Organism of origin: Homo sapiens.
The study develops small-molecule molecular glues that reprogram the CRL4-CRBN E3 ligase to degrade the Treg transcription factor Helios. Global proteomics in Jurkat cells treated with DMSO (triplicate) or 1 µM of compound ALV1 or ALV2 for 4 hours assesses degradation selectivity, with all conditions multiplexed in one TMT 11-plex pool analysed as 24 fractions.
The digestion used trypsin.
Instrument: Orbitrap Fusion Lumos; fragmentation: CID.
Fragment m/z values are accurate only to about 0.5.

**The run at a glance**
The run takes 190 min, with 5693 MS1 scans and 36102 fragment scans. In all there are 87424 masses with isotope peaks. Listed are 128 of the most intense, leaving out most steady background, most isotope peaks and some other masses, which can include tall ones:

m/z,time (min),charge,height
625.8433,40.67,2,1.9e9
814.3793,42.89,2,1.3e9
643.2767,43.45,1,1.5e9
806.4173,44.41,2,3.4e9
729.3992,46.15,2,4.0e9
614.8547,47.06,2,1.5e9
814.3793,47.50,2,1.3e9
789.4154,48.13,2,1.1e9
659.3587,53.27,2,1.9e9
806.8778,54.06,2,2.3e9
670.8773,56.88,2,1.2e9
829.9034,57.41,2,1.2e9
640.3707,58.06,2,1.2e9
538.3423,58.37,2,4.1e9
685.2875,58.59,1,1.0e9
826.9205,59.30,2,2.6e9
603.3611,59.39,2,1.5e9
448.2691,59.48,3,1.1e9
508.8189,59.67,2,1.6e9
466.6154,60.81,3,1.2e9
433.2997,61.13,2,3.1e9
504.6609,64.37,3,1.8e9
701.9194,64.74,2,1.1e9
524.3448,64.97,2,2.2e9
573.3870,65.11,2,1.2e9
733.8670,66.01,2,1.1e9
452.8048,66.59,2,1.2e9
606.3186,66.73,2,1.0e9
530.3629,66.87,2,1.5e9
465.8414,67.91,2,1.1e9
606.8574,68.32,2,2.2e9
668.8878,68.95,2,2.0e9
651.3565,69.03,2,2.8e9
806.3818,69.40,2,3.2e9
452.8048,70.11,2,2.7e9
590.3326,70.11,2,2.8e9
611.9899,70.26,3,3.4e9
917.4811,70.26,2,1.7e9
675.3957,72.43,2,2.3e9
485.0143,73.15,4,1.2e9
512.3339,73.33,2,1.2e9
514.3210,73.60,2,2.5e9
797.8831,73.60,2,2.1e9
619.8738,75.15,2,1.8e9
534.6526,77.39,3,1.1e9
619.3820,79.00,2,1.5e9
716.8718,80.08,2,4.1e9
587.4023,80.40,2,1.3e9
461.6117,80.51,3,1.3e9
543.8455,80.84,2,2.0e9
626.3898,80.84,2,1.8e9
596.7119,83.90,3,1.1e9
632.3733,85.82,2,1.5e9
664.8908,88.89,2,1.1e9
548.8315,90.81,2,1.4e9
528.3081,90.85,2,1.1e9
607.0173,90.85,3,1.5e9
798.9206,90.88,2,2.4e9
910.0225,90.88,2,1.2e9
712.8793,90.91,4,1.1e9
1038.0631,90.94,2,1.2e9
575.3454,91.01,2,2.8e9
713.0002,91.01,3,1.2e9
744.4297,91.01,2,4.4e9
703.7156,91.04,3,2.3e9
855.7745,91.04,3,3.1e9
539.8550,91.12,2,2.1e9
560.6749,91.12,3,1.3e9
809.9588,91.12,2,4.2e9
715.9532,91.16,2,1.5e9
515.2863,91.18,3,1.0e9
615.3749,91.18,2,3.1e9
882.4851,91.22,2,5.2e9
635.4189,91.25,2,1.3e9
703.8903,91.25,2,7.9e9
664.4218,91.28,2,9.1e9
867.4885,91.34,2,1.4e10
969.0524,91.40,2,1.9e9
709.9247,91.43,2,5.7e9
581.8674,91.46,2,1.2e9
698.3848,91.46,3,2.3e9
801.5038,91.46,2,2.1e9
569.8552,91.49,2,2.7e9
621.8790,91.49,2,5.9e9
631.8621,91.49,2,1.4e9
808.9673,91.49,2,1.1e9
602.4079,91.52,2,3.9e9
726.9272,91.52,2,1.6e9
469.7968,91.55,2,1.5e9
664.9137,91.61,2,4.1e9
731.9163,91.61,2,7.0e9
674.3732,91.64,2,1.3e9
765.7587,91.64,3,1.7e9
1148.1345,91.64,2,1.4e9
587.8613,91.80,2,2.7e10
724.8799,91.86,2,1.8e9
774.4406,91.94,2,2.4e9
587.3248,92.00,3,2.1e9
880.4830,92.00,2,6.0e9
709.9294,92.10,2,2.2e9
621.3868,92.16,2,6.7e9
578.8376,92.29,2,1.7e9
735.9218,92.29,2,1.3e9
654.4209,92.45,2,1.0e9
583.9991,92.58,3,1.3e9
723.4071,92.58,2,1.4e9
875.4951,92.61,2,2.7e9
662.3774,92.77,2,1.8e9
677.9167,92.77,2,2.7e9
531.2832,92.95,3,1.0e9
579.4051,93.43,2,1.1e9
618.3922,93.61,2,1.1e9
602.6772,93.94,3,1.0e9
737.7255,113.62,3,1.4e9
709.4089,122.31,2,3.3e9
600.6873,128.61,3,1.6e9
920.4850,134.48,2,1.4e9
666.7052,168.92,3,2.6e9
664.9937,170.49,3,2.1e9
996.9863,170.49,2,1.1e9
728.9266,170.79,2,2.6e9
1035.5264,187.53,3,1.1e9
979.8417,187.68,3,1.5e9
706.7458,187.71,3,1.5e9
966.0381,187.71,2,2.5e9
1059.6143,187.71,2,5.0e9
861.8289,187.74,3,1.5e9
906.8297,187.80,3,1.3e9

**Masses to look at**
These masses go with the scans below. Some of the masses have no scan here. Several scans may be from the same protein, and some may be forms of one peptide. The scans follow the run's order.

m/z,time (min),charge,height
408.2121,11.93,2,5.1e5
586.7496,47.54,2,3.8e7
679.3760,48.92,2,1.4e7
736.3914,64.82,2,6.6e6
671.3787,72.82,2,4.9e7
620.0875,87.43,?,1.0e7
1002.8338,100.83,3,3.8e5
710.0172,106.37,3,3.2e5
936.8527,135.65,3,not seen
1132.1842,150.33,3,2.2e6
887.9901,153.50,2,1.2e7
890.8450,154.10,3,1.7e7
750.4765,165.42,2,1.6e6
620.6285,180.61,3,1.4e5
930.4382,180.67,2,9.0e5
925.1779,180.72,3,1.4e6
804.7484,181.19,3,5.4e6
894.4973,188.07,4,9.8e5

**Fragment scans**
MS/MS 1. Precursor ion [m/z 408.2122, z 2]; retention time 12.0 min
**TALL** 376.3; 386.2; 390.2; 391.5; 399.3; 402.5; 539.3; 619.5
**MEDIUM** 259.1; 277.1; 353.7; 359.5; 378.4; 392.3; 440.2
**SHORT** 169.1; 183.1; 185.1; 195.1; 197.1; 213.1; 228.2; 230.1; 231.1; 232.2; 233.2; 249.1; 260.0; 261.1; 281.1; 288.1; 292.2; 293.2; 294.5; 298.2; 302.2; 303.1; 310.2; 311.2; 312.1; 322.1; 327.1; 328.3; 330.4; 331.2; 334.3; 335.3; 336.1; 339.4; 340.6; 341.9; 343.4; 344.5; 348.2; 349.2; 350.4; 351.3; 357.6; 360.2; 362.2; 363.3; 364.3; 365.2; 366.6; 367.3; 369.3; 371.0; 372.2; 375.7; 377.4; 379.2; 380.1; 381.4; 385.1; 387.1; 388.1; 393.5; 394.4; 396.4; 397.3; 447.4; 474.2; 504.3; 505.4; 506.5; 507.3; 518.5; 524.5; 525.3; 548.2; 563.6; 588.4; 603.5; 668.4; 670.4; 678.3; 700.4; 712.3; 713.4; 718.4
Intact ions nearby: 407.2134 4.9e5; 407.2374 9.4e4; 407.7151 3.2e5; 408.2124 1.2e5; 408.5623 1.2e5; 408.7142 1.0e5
Best candidate: unknown

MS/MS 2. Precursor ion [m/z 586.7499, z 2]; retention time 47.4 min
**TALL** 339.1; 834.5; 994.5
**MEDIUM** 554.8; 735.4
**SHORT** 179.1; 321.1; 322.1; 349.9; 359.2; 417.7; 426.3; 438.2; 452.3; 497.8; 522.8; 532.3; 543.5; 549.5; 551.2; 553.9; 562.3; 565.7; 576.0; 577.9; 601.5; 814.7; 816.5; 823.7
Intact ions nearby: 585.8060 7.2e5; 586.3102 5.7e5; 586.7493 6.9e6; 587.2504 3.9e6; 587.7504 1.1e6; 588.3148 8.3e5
Best candidate: (+229.16)-EGGDFVC(+57.02)C(+57.02)
How sure: secure
Assigned peaks: 179.1 [y_1], 321.1 [y_2-H2O], 339.1 [y_2], 438.2 [y_3], 577.9 [precursor-H2O(2+)], 735.4 [b_5], 816.5 [b_6-H2O], 834.5 [b_6], 994.5 [b_7]

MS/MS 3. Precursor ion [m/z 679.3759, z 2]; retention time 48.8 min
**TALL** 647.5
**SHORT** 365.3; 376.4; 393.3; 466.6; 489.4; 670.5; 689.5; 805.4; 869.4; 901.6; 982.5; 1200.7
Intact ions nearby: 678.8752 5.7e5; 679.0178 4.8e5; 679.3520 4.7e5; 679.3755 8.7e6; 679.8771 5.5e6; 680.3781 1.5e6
Best candidate: (+229.16)-YM(+15.99)EAELK(+229.16)
How sure: probable
Assigned peaks: 365.3 [a_1], 376.4 [y_1], 393.3 [b_1], 489.4 [y_2], 869.4 [b_5], 982.5 [b_6]

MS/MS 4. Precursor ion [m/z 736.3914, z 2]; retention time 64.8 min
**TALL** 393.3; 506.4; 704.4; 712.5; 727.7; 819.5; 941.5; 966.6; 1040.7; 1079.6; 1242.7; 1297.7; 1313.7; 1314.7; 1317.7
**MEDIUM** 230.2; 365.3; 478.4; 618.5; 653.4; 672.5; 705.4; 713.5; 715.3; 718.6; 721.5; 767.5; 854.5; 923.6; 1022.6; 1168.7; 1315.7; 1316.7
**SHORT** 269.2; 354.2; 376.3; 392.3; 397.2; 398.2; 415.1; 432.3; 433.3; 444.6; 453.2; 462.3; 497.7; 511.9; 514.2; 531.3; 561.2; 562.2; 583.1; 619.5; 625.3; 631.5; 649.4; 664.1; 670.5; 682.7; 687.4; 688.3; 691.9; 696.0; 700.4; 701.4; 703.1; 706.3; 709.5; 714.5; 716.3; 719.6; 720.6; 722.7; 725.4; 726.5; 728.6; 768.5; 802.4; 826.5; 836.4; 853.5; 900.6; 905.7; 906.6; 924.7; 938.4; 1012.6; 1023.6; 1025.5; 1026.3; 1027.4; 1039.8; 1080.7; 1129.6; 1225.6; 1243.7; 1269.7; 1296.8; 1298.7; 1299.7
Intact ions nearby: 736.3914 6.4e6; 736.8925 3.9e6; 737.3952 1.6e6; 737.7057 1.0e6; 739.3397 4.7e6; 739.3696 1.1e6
Best candidate: (+229.16)-YIFNSSVQER
How sure: secure
Assigned peaks: 365.3 [a_1], 393.3 [b_1], 432.3 [y_3], 478.4 [a_2], 506.4 [b_2], 531.3 [y_4], 618.5 [y_5], 619.5 [y_5 13C], 653.4 [b_3], 687.4 [y_6-H2O], 705.4 [y_6], 706.3 [y_6 13C], 727.7 [precursor-H2O(2+)], 767.5 [b_4], 768.5 [b_4 13C], 802.4 [y_7-NH3], 819.5 [y_7], 826.5 [a_5], 836.4 [b_5-H2O], 854.5 [b_5], 923.6 [b_6-H2O], 941.5 [b_6], 966.6 [y_8], 1022.6 [b_7-H2O], 1040.7 [b_7], 1079.6 [y_9], 1080.7 [y_9 13C], 1168.7 [b_8], 1269.7 [a_9], 1297.7 [b_9], 1298.7 [b_9 13C]

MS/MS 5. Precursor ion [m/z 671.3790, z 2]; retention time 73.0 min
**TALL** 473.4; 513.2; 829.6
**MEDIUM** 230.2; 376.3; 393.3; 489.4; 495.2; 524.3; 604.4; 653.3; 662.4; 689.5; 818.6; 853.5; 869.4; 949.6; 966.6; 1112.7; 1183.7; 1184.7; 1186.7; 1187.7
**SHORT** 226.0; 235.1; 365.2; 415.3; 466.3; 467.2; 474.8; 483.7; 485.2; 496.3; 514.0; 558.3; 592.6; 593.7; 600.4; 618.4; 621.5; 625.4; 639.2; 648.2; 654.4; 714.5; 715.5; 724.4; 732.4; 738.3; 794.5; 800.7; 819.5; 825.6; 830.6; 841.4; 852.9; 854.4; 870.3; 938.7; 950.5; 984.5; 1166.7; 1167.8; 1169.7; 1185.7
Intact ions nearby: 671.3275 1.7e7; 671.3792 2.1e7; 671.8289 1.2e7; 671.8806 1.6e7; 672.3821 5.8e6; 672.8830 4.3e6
Against scan 3, this peptide measures about 15.99 Da lighter. Recurring here: that scan's b_1, y_1 and y_2. Shifted by that mass: scan 3's b_5 to 853.5, b_6 to 966.6.
Best candidate: (+229.16)-YMEAELK(+229.16)
How sure: secure
Assigned peaks: 365.2 [a_1], 376.3 [y_1], 393.3 [b_1], 489.4 [y_2], 524.3 [b_2], 618.4 [y_3], 625.4 [a_3], 653.3 [b_3], 654.4 [b_3 13C], 662.4 [precursor-H2O(2+)], 689.5 [y_4], 724.4 [b_4], 818.6 [y_5], 819.5 [y_5 13C], 853.5 [b_5], 854.4 [b_5 13C], 949.6 [y_6], 950.5 [y_6 13C], 966.6 [b_6]

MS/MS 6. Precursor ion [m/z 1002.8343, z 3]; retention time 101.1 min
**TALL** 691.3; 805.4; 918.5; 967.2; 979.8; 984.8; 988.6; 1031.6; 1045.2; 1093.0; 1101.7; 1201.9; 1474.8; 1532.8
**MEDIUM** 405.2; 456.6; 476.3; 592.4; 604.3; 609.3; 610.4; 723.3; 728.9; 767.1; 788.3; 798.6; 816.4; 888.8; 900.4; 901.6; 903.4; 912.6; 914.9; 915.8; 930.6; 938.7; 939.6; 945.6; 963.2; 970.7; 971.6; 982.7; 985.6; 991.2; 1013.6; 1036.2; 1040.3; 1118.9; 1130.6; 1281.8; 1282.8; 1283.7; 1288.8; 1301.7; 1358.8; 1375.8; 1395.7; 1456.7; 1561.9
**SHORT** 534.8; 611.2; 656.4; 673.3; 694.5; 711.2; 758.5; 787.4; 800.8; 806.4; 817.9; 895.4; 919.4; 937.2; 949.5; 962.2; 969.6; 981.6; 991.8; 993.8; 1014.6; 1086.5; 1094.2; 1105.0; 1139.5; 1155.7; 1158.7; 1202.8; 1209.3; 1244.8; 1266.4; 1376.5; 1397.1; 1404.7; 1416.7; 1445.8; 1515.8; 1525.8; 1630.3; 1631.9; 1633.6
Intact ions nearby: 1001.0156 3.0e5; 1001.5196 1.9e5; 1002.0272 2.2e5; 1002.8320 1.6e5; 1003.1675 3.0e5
Best candidate: (+229.16)-LIDNLNSSDSSVSSNNVLLNSQADDR
How sure: secure
Assigned peaks: 405.2 [y_3], 476.3 [y_4], 604.3 [y_5], 673.3 [y_6-H2O], 691.3 [y_6], 723.3 [y_13(2+)], 767.1 [y_14(2+)], 787.4 [y_7-H2O], 788.3 [y_7-NH3], 798.6 [b_5], 805.4 [y_7], 806.4 [y_7 13C], 900.4 [y_8-H2O], 903.4 [y_17(2+)], 912.6 [b_6], 918.5 [y_8], 919.4 [y_8 13C], 979.8 [b_17-H2O(2+)], 981.6 [b_7-H2O], 988.6 [b_17(2+)], 1031.6 [y_9], 1036.2 [b_18-H2O(2+)], 1045.2 [b_18(2+)], 1086.5 [b_8], 1093.0 [b_19-H2O(2+)], 1101.7 [b_19(2+)], 1105.0 [y_21(2+)], 1130.6 [y_10], 1158.7 [b_20(2+)], 1244.8 [y_11], 1266.4 [b_22(2+)], 1288.8 [b_10], 1301.7 [b_23(2+)], 1358.8 [y_12], 1375.8 [b_11], 1416.7 [b_25(2+)], 1445.8 [y_13], 1474.8 [b_12], 1515.8 [y_14-NH3], 1532.8 [y_14], 1561.9 [b_13], 1631.9 [y_15]

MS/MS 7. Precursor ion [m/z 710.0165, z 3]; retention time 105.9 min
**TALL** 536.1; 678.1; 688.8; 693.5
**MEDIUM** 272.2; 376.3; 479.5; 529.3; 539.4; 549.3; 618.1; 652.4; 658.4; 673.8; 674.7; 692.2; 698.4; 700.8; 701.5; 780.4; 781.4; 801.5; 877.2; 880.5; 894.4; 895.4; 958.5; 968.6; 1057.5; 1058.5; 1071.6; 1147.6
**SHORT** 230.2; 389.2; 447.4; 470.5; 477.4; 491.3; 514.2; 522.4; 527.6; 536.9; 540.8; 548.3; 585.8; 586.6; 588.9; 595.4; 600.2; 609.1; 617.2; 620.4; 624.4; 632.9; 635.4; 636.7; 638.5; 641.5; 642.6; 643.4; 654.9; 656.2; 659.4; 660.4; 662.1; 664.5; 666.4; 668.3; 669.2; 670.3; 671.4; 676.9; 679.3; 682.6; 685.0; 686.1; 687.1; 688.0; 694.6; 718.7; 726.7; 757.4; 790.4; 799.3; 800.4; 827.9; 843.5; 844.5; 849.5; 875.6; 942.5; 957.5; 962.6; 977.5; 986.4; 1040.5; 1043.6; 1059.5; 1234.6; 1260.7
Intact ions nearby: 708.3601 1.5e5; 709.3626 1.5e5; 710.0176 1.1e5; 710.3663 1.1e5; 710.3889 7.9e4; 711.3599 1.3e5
Best candidate: (+229.16)-LSLDGQN(+0.98)IYNAC(+57.02)C(+57.02)TLR
How sure: uncertain
Could also be: (+229.16)-LSLDGQ(+0.98)NIYNAC(+57.02)C(+57.02)TLR (uncertain)
Assigned peaks, assuming the first: 389.2 [y_3], 529.3 [y_8(2+)], 536.1 [b_8(2+)], 549.3 [y_4], 585.8 [y_9(2+)], 618.1 [b_9(2+)], 643.4 [y_10(2+)], 658.4 [b_4], 659.4 [b_4 13C], 698.4 [y_11-H2O(2+) or b_5-NH3], 701.5 [b_11-H2O(2+)], 780.4 [y_6], 781.4 [y_6 13C], 790.4 [b_12(2+)], 843.5 [b_6], 894.4 [y_7], 895.4 [y_7 13C], 958.5 [b_7], 968.6 [b_15-H2O(2+)], 977.5 [b_15(2+)], 1057.5 [y_8], 1058.5 [y_8 13C], 1071.6 [b_8], 1234.6 [b_9]

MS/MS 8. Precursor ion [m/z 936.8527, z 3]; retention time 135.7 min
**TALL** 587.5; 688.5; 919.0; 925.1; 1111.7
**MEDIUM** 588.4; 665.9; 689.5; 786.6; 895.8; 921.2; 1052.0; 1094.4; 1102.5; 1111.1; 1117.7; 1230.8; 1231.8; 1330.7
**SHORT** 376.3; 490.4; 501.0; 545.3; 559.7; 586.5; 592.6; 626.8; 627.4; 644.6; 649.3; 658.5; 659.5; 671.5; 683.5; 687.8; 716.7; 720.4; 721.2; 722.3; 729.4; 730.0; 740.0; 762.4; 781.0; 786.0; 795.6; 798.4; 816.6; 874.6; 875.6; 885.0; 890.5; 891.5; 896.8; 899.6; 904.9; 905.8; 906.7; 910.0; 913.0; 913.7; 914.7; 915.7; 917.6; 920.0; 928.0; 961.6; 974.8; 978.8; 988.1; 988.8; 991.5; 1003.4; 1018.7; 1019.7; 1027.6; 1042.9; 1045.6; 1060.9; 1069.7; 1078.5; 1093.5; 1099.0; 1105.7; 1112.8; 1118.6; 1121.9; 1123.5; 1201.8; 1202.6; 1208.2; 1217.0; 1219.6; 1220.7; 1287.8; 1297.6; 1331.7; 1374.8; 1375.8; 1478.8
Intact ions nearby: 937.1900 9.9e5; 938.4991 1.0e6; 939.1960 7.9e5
Best candidate: (+229.16)-TITISESGVIGSTLNSTTQTPNK(+229.16) at M+1
How sure: secure
Assigned peaks: 376.3 [y_1], 490.4 [y_2], 587.5 [y_3], 588.4 [y_3 13C], 644.6 [b_11(2+)], 658.5 [b_4], 659.5 [b_4 13C], 688.5 [y_4], 689.5 [y_4 13C], 786.0 [b_14-H2O(2+)], 816.6 [y_5], 874.6 [b_6], 875.6 [b_6 13C], 895.8 [y_15(2+) or b_16(2+)], 917.6 [y_6], 961.6 [b_7], 1060.9 [b_19(2+)], 1105.7 [y_8], 1111.1 [b_20(2+)], 1117.7 [b_9], 1118.6 [b_9 13C], 1219.6 [y_9], 1220.7 [y_9 13C], 1230.8 [b_10], 1231.8 [b_10 13C], 1287.8 [b_11], 1374.8 [b_12]

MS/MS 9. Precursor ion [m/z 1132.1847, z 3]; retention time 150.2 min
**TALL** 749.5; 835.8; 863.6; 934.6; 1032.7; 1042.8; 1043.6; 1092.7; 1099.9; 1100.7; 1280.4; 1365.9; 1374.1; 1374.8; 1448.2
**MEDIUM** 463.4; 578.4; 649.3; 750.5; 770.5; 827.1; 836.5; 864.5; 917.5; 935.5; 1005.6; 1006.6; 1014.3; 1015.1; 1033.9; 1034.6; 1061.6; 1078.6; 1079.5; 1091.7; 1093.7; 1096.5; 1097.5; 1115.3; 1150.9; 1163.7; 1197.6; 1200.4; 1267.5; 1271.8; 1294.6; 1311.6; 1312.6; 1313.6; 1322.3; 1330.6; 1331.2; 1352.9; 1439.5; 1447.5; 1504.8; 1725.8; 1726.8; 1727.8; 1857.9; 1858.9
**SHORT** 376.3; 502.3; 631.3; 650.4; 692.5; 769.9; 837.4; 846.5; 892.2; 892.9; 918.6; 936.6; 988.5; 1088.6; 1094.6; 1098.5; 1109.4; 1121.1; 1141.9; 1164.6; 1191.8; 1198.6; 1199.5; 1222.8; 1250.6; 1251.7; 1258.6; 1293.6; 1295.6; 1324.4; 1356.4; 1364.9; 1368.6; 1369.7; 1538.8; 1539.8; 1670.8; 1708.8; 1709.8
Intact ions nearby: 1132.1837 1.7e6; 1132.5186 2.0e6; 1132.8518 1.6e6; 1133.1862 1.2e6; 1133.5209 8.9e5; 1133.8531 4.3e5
Best candidate: GSDELFSTC(+57.02)VTNGPFIMSSNSASAANGNDSK(+229.16)
How sure: secure
Assigned peaks: 376.3 [y_1], 463.4 [y_2], 502.3 [b_5], 578.4 [y_3], 631.3 [b_6-H2O], 649.3 [b_6], 650.4 [b_6 13C], 692.5 [y_4], 749.5 [y_5], 750.5 [y_5 13C], 769.9 [y_14(2+)], 835.8 [y_15(2+)], 846.5 [y_6-NH3], 863.6 [y_6], 864.5 [y_6 13C], 892.2 [y_16(2+)], 917.5 [y_7-NH3], 918.6 [y_7-NH3 13C], 934.6 [y_7], 935.5 [y_7 13C], 1005.6 [y_8], 1006.6 [y_8 13C], 1014.3 [y_18(2+)], 1042.8 [y_19(2+)], 1078.6 [b_10-H2O], 1092.7 [y_9], 1093.7 [y_9 13C], 1096.5 [b_10], 1099.9 [y_20(2+)], 1163.7 [y_10], 1164.6 [y_10 13C], 1197.6 [b_11], 1198.6 [b_11 13C], 1250.6 [y_11], 1251.7 [y_11 13C], 1293.6 [b_12-H2O], 1294.6 [b_12-NH3], 1295.6 [b_12-NH3 13C], 1311.6 [b_12], 1364.9 [y_12 or y_25-H2O(2+)], 1368.6 [b_13], 1374.1 [y_25(2+)], 1447.5 [y_26(2+)], 1538.8 [y_14], 1539.8 [y_14 13C], 1708.8 [b_16-NH3], 1709.8 [b_16-NH3 13C], 1725.8 [b_16]

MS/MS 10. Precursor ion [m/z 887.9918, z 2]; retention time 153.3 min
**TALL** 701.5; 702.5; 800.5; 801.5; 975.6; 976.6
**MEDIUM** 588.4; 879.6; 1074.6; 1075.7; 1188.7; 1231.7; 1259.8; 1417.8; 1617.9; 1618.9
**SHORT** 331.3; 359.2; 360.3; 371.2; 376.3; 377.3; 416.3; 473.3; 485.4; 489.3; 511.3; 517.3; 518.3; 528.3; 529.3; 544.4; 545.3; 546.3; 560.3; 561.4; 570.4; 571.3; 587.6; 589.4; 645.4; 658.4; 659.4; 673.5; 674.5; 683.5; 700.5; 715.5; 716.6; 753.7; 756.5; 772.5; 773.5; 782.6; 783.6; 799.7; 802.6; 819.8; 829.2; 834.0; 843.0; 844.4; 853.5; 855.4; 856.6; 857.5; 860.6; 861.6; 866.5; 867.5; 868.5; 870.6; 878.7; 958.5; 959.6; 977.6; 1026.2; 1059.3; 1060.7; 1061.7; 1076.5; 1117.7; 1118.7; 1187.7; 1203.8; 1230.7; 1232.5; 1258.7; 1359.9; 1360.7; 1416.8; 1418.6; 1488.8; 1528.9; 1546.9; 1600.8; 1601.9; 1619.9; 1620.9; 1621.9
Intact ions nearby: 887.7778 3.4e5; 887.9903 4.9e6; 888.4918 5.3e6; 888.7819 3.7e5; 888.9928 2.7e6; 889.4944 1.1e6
Best candidate: (+229.16)-EGTALVPYGLPC(+57.02)IR
How sure: secure
Assigned peaks: 359.2 [b_1], 360.3 [b_1 13C], 416.3 [b_2], 489.3 [a_3], 517.3 [b_3], 518.3 [b_3 13C], 528.3 [y_4-NH3], 529.3 [y_4-NH3 13C], 545.3 [y_4], 546.3 [y_4 13C], 560.3 [a_4], 570.4 [b_4-H2O], 588.4 [b_4], 589.4 [b_4 13C], 658.4 [y_5], 673.5 [a_5], 701.5 [b_5], 702.5 [b_5 13C], 715.5 [y_6], 772.5 [a_6], 800.5 [b_6], 958.5 [y_8-NH3], 975.6 [y_8], 1060.7 [b_8], 1074.6 [y_9], 1117.7 [b_9], 1187.7 [y_10], 1230.7 [b_10], 1258.7 [y_11], 1416.8 [y_13]

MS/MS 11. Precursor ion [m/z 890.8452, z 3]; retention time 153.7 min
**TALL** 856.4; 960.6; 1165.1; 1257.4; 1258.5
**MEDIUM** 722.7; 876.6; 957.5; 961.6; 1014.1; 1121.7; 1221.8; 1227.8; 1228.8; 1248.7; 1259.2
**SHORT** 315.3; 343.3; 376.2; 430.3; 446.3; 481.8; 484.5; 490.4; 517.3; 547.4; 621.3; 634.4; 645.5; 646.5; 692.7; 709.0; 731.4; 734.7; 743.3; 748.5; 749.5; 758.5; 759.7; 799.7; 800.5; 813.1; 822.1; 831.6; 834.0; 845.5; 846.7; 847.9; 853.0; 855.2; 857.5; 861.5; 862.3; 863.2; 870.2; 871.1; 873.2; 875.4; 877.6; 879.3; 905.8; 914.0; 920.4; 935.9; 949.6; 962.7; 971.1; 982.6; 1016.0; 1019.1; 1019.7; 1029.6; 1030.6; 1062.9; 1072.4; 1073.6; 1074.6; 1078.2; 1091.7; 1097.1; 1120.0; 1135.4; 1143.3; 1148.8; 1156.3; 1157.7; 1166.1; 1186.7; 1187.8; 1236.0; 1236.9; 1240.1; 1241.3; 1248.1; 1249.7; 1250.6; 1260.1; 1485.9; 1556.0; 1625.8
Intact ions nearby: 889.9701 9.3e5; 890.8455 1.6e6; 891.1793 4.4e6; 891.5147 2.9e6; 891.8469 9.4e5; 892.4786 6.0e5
Best candidate: (+229.16)-LSSQISDLLTRPTPALNSGGGK(+229.16)
How sure: secure
Assigned peaks: 315.3 [a_1], 343.3 [b_1], 430.3 [b_2], 490.4 [y_3], 517.3 [b_3], 547.4 [y_4], 634.4 [y_5], 645.5 [b_4], 646.5 [b_4 13C], 722.7 [b_11(2+)], 748.5 [y_6], 749.5 [y_6 13C], 758.5 [b_5], 759.7 [b_5 13C], 799.7 [y_14(2+)], 845.5 [b_6], 856.4 [y_15(2+)], 870.2 [b_14(2+)], 957.5 [y_17(2+)], 960.6 [b_7], 961.6 [b_7 13C], 1019.1 [b_17(2+)], 1029.6 [y_9], 1030.6 [y_9 13C], 1073.6 [b_8], 1165.1 [y_21(2+)], 1186.7 [b_9], 1187.8 [b_9 13C], 1227.8 [y_11], 1228.8 [y_11 13C]

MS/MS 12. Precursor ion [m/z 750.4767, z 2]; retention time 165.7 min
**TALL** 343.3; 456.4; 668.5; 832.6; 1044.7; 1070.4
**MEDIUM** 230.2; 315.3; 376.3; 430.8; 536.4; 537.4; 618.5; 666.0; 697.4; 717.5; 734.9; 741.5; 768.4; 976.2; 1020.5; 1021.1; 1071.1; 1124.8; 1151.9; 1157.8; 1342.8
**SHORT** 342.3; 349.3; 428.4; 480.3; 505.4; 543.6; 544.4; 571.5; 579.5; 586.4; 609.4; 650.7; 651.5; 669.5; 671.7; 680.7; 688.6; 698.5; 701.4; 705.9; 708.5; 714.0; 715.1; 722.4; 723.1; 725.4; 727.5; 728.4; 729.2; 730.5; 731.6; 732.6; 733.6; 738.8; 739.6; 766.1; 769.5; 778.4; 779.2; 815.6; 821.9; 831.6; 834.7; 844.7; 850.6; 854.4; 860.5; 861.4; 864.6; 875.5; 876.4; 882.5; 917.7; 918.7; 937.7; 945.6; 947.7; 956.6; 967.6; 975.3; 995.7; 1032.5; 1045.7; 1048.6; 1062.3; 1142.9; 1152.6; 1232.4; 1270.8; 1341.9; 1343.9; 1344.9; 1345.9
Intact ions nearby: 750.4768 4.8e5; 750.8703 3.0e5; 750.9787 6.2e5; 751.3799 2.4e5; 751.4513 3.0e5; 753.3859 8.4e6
Best candidate: (+229.16)-LLPDTILEK(+229.16)
How sure: secure
Assigned peaks: 315.3 [a_1], 343.3 [b_1], 376.3 [y_1], 428.4 [a_2], 456.4 [b_2], 505.4 [y_2], 618.5 [y_3], 668.5 [b_4], 669.5 [b_4 13C], 731.6 [y_4], 815.6 [y_5-NH3], 832.6 [y_5], 864.6 [b_6-H2O], 882.5 [b_6], 947.7 [y_6], 995.7 [b_7], 1044.7 [y_7], 1045.7 [y_7 13C], 1124.8 [b_8], 1157.8 [y_8]

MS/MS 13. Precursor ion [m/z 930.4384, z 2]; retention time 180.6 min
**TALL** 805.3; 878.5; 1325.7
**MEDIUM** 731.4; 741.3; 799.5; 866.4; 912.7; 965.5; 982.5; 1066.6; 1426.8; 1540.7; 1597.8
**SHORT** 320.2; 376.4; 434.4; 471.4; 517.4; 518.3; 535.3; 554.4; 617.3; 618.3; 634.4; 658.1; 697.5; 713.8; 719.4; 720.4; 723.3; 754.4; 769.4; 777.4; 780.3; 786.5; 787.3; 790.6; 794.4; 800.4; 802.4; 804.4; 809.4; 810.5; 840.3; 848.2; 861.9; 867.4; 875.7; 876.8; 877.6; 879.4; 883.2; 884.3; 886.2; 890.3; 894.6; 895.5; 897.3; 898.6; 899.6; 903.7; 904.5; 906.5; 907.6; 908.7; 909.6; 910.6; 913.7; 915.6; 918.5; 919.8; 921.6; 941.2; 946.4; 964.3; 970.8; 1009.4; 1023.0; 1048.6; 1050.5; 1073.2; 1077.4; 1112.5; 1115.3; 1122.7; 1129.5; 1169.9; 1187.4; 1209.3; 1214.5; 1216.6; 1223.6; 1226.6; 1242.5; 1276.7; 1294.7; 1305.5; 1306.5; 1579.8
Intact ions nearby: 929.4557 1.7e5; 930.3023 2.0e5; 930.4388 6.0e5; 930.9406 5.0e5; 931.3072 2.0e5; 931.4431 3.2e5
Best candidate: (+229.16)-GSDELFSTC(+57.02)VTNGPF
How sure: secure
Assigned peaks: 320.2 [y_3], 471.4 [b_3-H2O], 517.4 [y_5-H2O], 518.3 [y_5-NH3], 535.3 [y_5], 617.3 [y_6-NH3], 618.3 [b_4], 634.4 [y_6], 731.4 [b_5], 777.4 [y_7-NH3], 794.4 [y_7], 878.5 [b_6], 879.4 [b_6 13C], 895.5 [y_8], 965.5 [b_7 or y_9-NH3], 982.5 [y_9], 1048.6 [b_8-H2O], 1066.6 [b_8], 1129.5 [y_10], 1226.6 [b_9], 1242.5 [y_11], 1325.7 [b_10], 1426.8 [b_11], 1540.7 [b_12], 1579.8 [b_13-H2O], 1597.8 [b_13]

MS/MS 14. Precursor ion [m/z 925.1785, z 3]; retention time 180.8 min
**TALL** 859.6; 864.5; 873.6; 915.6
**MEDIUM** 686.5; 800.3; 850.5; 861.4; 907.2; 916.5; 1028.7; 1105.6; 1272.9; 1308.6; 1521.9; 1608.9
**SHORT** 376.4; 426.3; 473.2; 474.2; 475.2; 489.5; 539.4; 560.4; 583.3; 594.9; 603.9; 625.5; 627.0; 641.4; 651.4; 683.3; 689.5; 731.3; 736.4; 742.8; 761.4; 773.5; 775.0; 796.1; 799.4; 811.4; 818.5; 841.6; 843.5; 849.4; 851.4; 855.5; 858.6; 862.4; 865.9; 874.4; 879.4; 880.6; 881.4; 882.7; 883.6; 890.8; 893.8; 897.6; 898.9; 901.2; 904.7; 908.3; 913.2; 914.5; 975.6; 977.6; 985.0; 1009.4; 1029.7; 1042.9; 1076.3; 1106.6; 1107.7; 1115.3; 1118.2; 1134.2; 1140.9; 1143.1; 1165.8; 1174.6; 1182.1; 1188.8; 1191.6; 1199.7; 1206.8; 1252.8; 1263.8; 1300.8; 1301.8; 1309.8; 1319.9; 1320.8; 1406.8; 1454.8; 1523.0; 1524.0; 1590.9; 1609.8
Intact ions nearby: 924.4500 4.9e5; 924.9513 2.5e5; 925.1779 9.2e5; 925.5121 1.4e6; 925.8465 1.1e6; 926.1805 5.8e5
Best candidate: (+229.16)-PVIFYQQTLSDSHLPEEALK(+229.16)
How sure: secure
Assigned peaks: 376.4 [y_1], 426.3 [b_2], 489.5 [y_2], 539.4 [b_3], 560.4 [y_3], 686.5 [b_4], 689.5 [y_4], 818.5 [y_5], 864.5 [b_13-H2O(2+)], 873.6 [b_13(2+)], 897.6 [y_6-H2O], 915.6 [y_6], 916.5 [y_6 13C], 977.6 [b_6], 1028.7 [y_7], 1029.7 [y_7 13C], 1105.6 [b_7], 1106.6 [b_7 13C], 1107.7 [b_17(2+)], 1118.2 [y_17(2+)], 1199.7 [b_19(2+)], 1206.8 [b_8], 1252.8 [y_9], 1301.8 [b_9-H2O], 1319.9 [b_9], 1320.8 [b_9 13C], 1406.8 [b_10], 1454.8 [y_11], 1521.9 [b_11], 1523.0 [b_11 13C], 1590.9 [b_12-H2O], 1608.9 [b_12], 1609.8 [b_12 13C]

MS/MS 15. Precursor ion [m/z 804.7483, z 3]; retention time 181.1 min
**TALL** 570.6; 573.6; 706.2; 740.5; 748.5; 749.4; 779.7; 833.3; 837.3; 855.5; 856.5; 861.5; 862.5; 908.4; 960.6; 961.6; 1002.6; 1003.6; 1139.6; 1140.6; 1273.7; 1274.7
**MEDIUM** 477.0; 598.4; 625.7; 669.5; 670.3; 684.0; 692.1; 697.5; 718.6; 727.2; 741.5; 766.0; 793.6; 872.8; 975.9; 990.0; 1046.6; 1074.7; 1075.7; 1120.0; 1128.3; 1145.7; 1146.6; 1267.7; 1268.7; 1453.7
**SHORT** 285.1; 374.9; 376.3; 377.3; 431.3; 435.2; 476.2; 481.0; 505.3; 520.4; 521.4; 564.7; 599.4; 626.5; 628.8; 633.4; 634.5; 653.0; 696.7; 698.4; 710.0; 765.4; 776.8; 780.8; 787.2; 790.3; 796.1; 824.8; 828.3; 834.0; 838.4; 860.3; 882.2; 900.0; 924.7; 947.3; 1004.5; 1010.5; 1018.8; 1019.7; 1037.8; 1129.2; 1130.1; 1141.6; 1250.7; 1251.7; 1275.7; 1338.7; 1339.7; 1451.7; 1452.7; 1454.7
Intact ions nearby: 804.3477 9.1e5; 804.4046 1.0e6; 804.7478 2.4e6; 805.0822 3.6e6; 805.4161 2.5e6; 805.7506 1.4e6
Best candidate: (+229.16)-FQQDLVNAQHFDAAYIFR
How sure: secure
Assigned peaks: 377.3 [b_1], 431.3 [b_5(2+)], 435.2 [y_3], 505.3 [b_2], 570.6 [y_9(2+)], 598.4 [y_4], 633.4 [b_3], 669.5 [y_5], 670.3 [y_11(2+)], 706.2 [b_10(2+)], 727.2 [y_12(2+)], 740.5 [y_6], 748.5 [b_4], 749.4 [b_4 13C], 776.8 [y_13(2+)], 779.7 [b_11(2+)], 833.3 [y_14(2+)], 837.3 [b_12(2+)], 855.5 [y_7], 856.5 [y_7 13C], 861.5 [b_5], 862.5 [b_5 13C], 872.8 [b_13(2+)], 908.4 [b_14(2+)], 960.6 [b_6], 961.6 [b_6 13C], 990.0 [b_15(2+)], 1002.6 [y_8], 1074.7 [b_7], 1120.0 [b_17(2+)], 1139.6 [y_9], 1145.7 [b_8], 1146.6 [b_8 13C], 1267.7 [y_10], 1268.7 [y_10 13C], 1273.7 [b_9], 1338.7 [y_11], 1452.7 [y_12]

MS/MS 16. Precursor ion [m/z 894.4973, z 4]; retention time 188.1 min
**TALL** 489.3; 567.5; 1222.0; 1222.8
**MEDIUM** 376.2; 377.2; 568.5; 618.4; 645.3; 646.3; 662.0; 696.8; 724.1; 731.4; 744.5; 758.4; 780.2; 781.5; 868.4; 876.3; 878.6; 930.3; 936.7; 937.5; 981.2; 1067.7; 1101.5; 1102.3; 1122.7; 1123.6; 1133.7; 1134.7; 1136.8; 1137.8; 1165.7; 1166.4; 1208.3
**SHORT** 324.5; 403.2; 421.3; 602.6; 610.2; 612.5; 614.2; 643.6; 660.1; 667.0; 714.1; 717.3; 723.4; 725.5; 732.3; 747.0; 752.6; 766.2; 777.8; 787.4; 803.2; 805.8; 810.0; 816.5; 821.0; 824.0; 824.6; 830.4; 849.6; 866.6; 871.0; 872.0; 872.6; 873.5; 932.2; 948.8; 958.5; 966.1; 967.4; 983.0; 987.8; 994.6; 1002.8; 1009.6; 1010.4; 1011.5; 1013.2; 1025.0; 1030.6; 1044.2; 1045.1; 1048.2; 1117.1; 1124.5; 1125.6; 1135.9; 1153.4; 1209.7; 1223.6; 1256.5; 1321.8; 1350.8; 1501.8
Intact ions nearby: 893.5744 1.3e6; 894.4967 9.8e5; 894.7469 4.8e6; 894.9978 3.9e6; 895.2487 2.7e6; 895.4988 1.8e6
Best candidate: (+229.16)-EFMGELWPLLLSAQENIAGIPSAFLELK(+229.16)
How sure: probable
Assigned peaks: 376.2 [y_1], 489.3 [y_2], 567.5 [y_8(2+)], 618.4 [y_3], 731.4 [y_4], 732.3 [y_4 13C], 744.5 [y_12(2+)], 878.6 [y_5], 930.3 [y_15(2+)], 1101.5 [b_17(2+)], 1133.7 [y_8], 1136.8 [b_18(2+)], 1222.0 [b_20(2+)]

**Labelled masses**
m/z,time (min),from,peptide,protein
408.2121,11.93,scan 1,not assigned,-
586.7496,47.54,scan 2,(+229.16)-EGGDFVC(+57.02)C(+57.02),SMU1
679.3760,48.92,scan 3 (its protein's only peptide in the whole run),(+229.16)-YM(+15.99)EAELK(+229.16),PSMC3IP (rests on one peptide)
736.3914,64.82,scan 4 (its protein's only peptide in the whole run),(+229.16)-YIFNSSVQER,STIL (rests on one peptide)
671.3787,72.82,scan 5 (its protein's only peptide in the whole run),(+229.16)-YMEAELK(+229.16),PSMC3IP (rests on one peptide)
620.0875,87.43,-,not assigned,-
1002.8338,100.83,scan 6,(+229.16)-LIDNLNSSDSSVSSNNVLLNSQADDR,ALMS1
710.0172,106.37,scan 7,(+229.16)-LSLDGQN(+0.98)IYNAC(+57.02)C(+57.02)TLR (site uncertain),PTBP1
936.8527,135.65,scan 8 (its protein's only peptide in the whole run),(+229.16)-TITISESGVIGSTLNSTTQTPNK(+229.16) at M+1,LIN54 (rests on one peptide)
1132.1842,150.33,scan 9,GSDELFSTC(+57.02)VTNGPFIMSSNSASAANGNDSK(+229.16),PTBP1
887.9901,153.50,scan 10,(+229.16)-EGTALVPYGLPC(+57.02)IR,GBF1
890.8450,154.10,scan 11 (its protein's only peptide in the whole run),(+229.16)-LSSQISDLLTRPTPALNSGGGK(+229.16),LIN54 (rests on one peptide)
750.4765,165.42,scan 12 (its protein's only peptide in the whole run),(+229.16)-LLPDTILEK(+229.16),NOL7 (rests on one peptide)
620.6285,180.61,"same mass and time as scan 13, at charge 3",(+229.16)-GSDELFSTC(+57.02)VTNGPF,PTBP1
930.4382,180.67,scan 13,(+229.16)-GSDELFSTC(+57.02)VTNGPF,PTBP1
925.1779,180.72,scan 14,(+229.16)-PVIFYQQTLSDSHLPEEALK(+229.16),ALMS1
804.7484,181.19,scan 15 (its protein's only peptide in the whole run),(+229.16)-FQQDLVNAQHFDAAYIFR,SNAPC1 (rests on one peptide)
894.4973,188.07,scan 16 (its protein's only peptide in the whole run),(+229.16)-EFMGELWPLLLSAQENIAGIPSAFLELK(+229.16),SRRM1 (rests on one peptide)

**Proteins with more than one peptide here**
- Scans 6 and 14: 2 peptides of Centrosome-associated protein ALMS1 (ALMS1, Q8TCU4). These scans cover residues 1671-1690 and 2205-2230 of its 4168 residues.
- Scans 7, 9 and 13: 3 peptides of Polypyrimidine tract-binding protein 1 (PTBP1, P26599). These scans cover residues 15-45 and 239-254 of its 557 residues.
- Scans 8 and 11: 2 peptides of Protein lin-54 homolog (LIN54, Q6MZP7). These scans cover residues 284-306 and 662-683 of its 749 residues.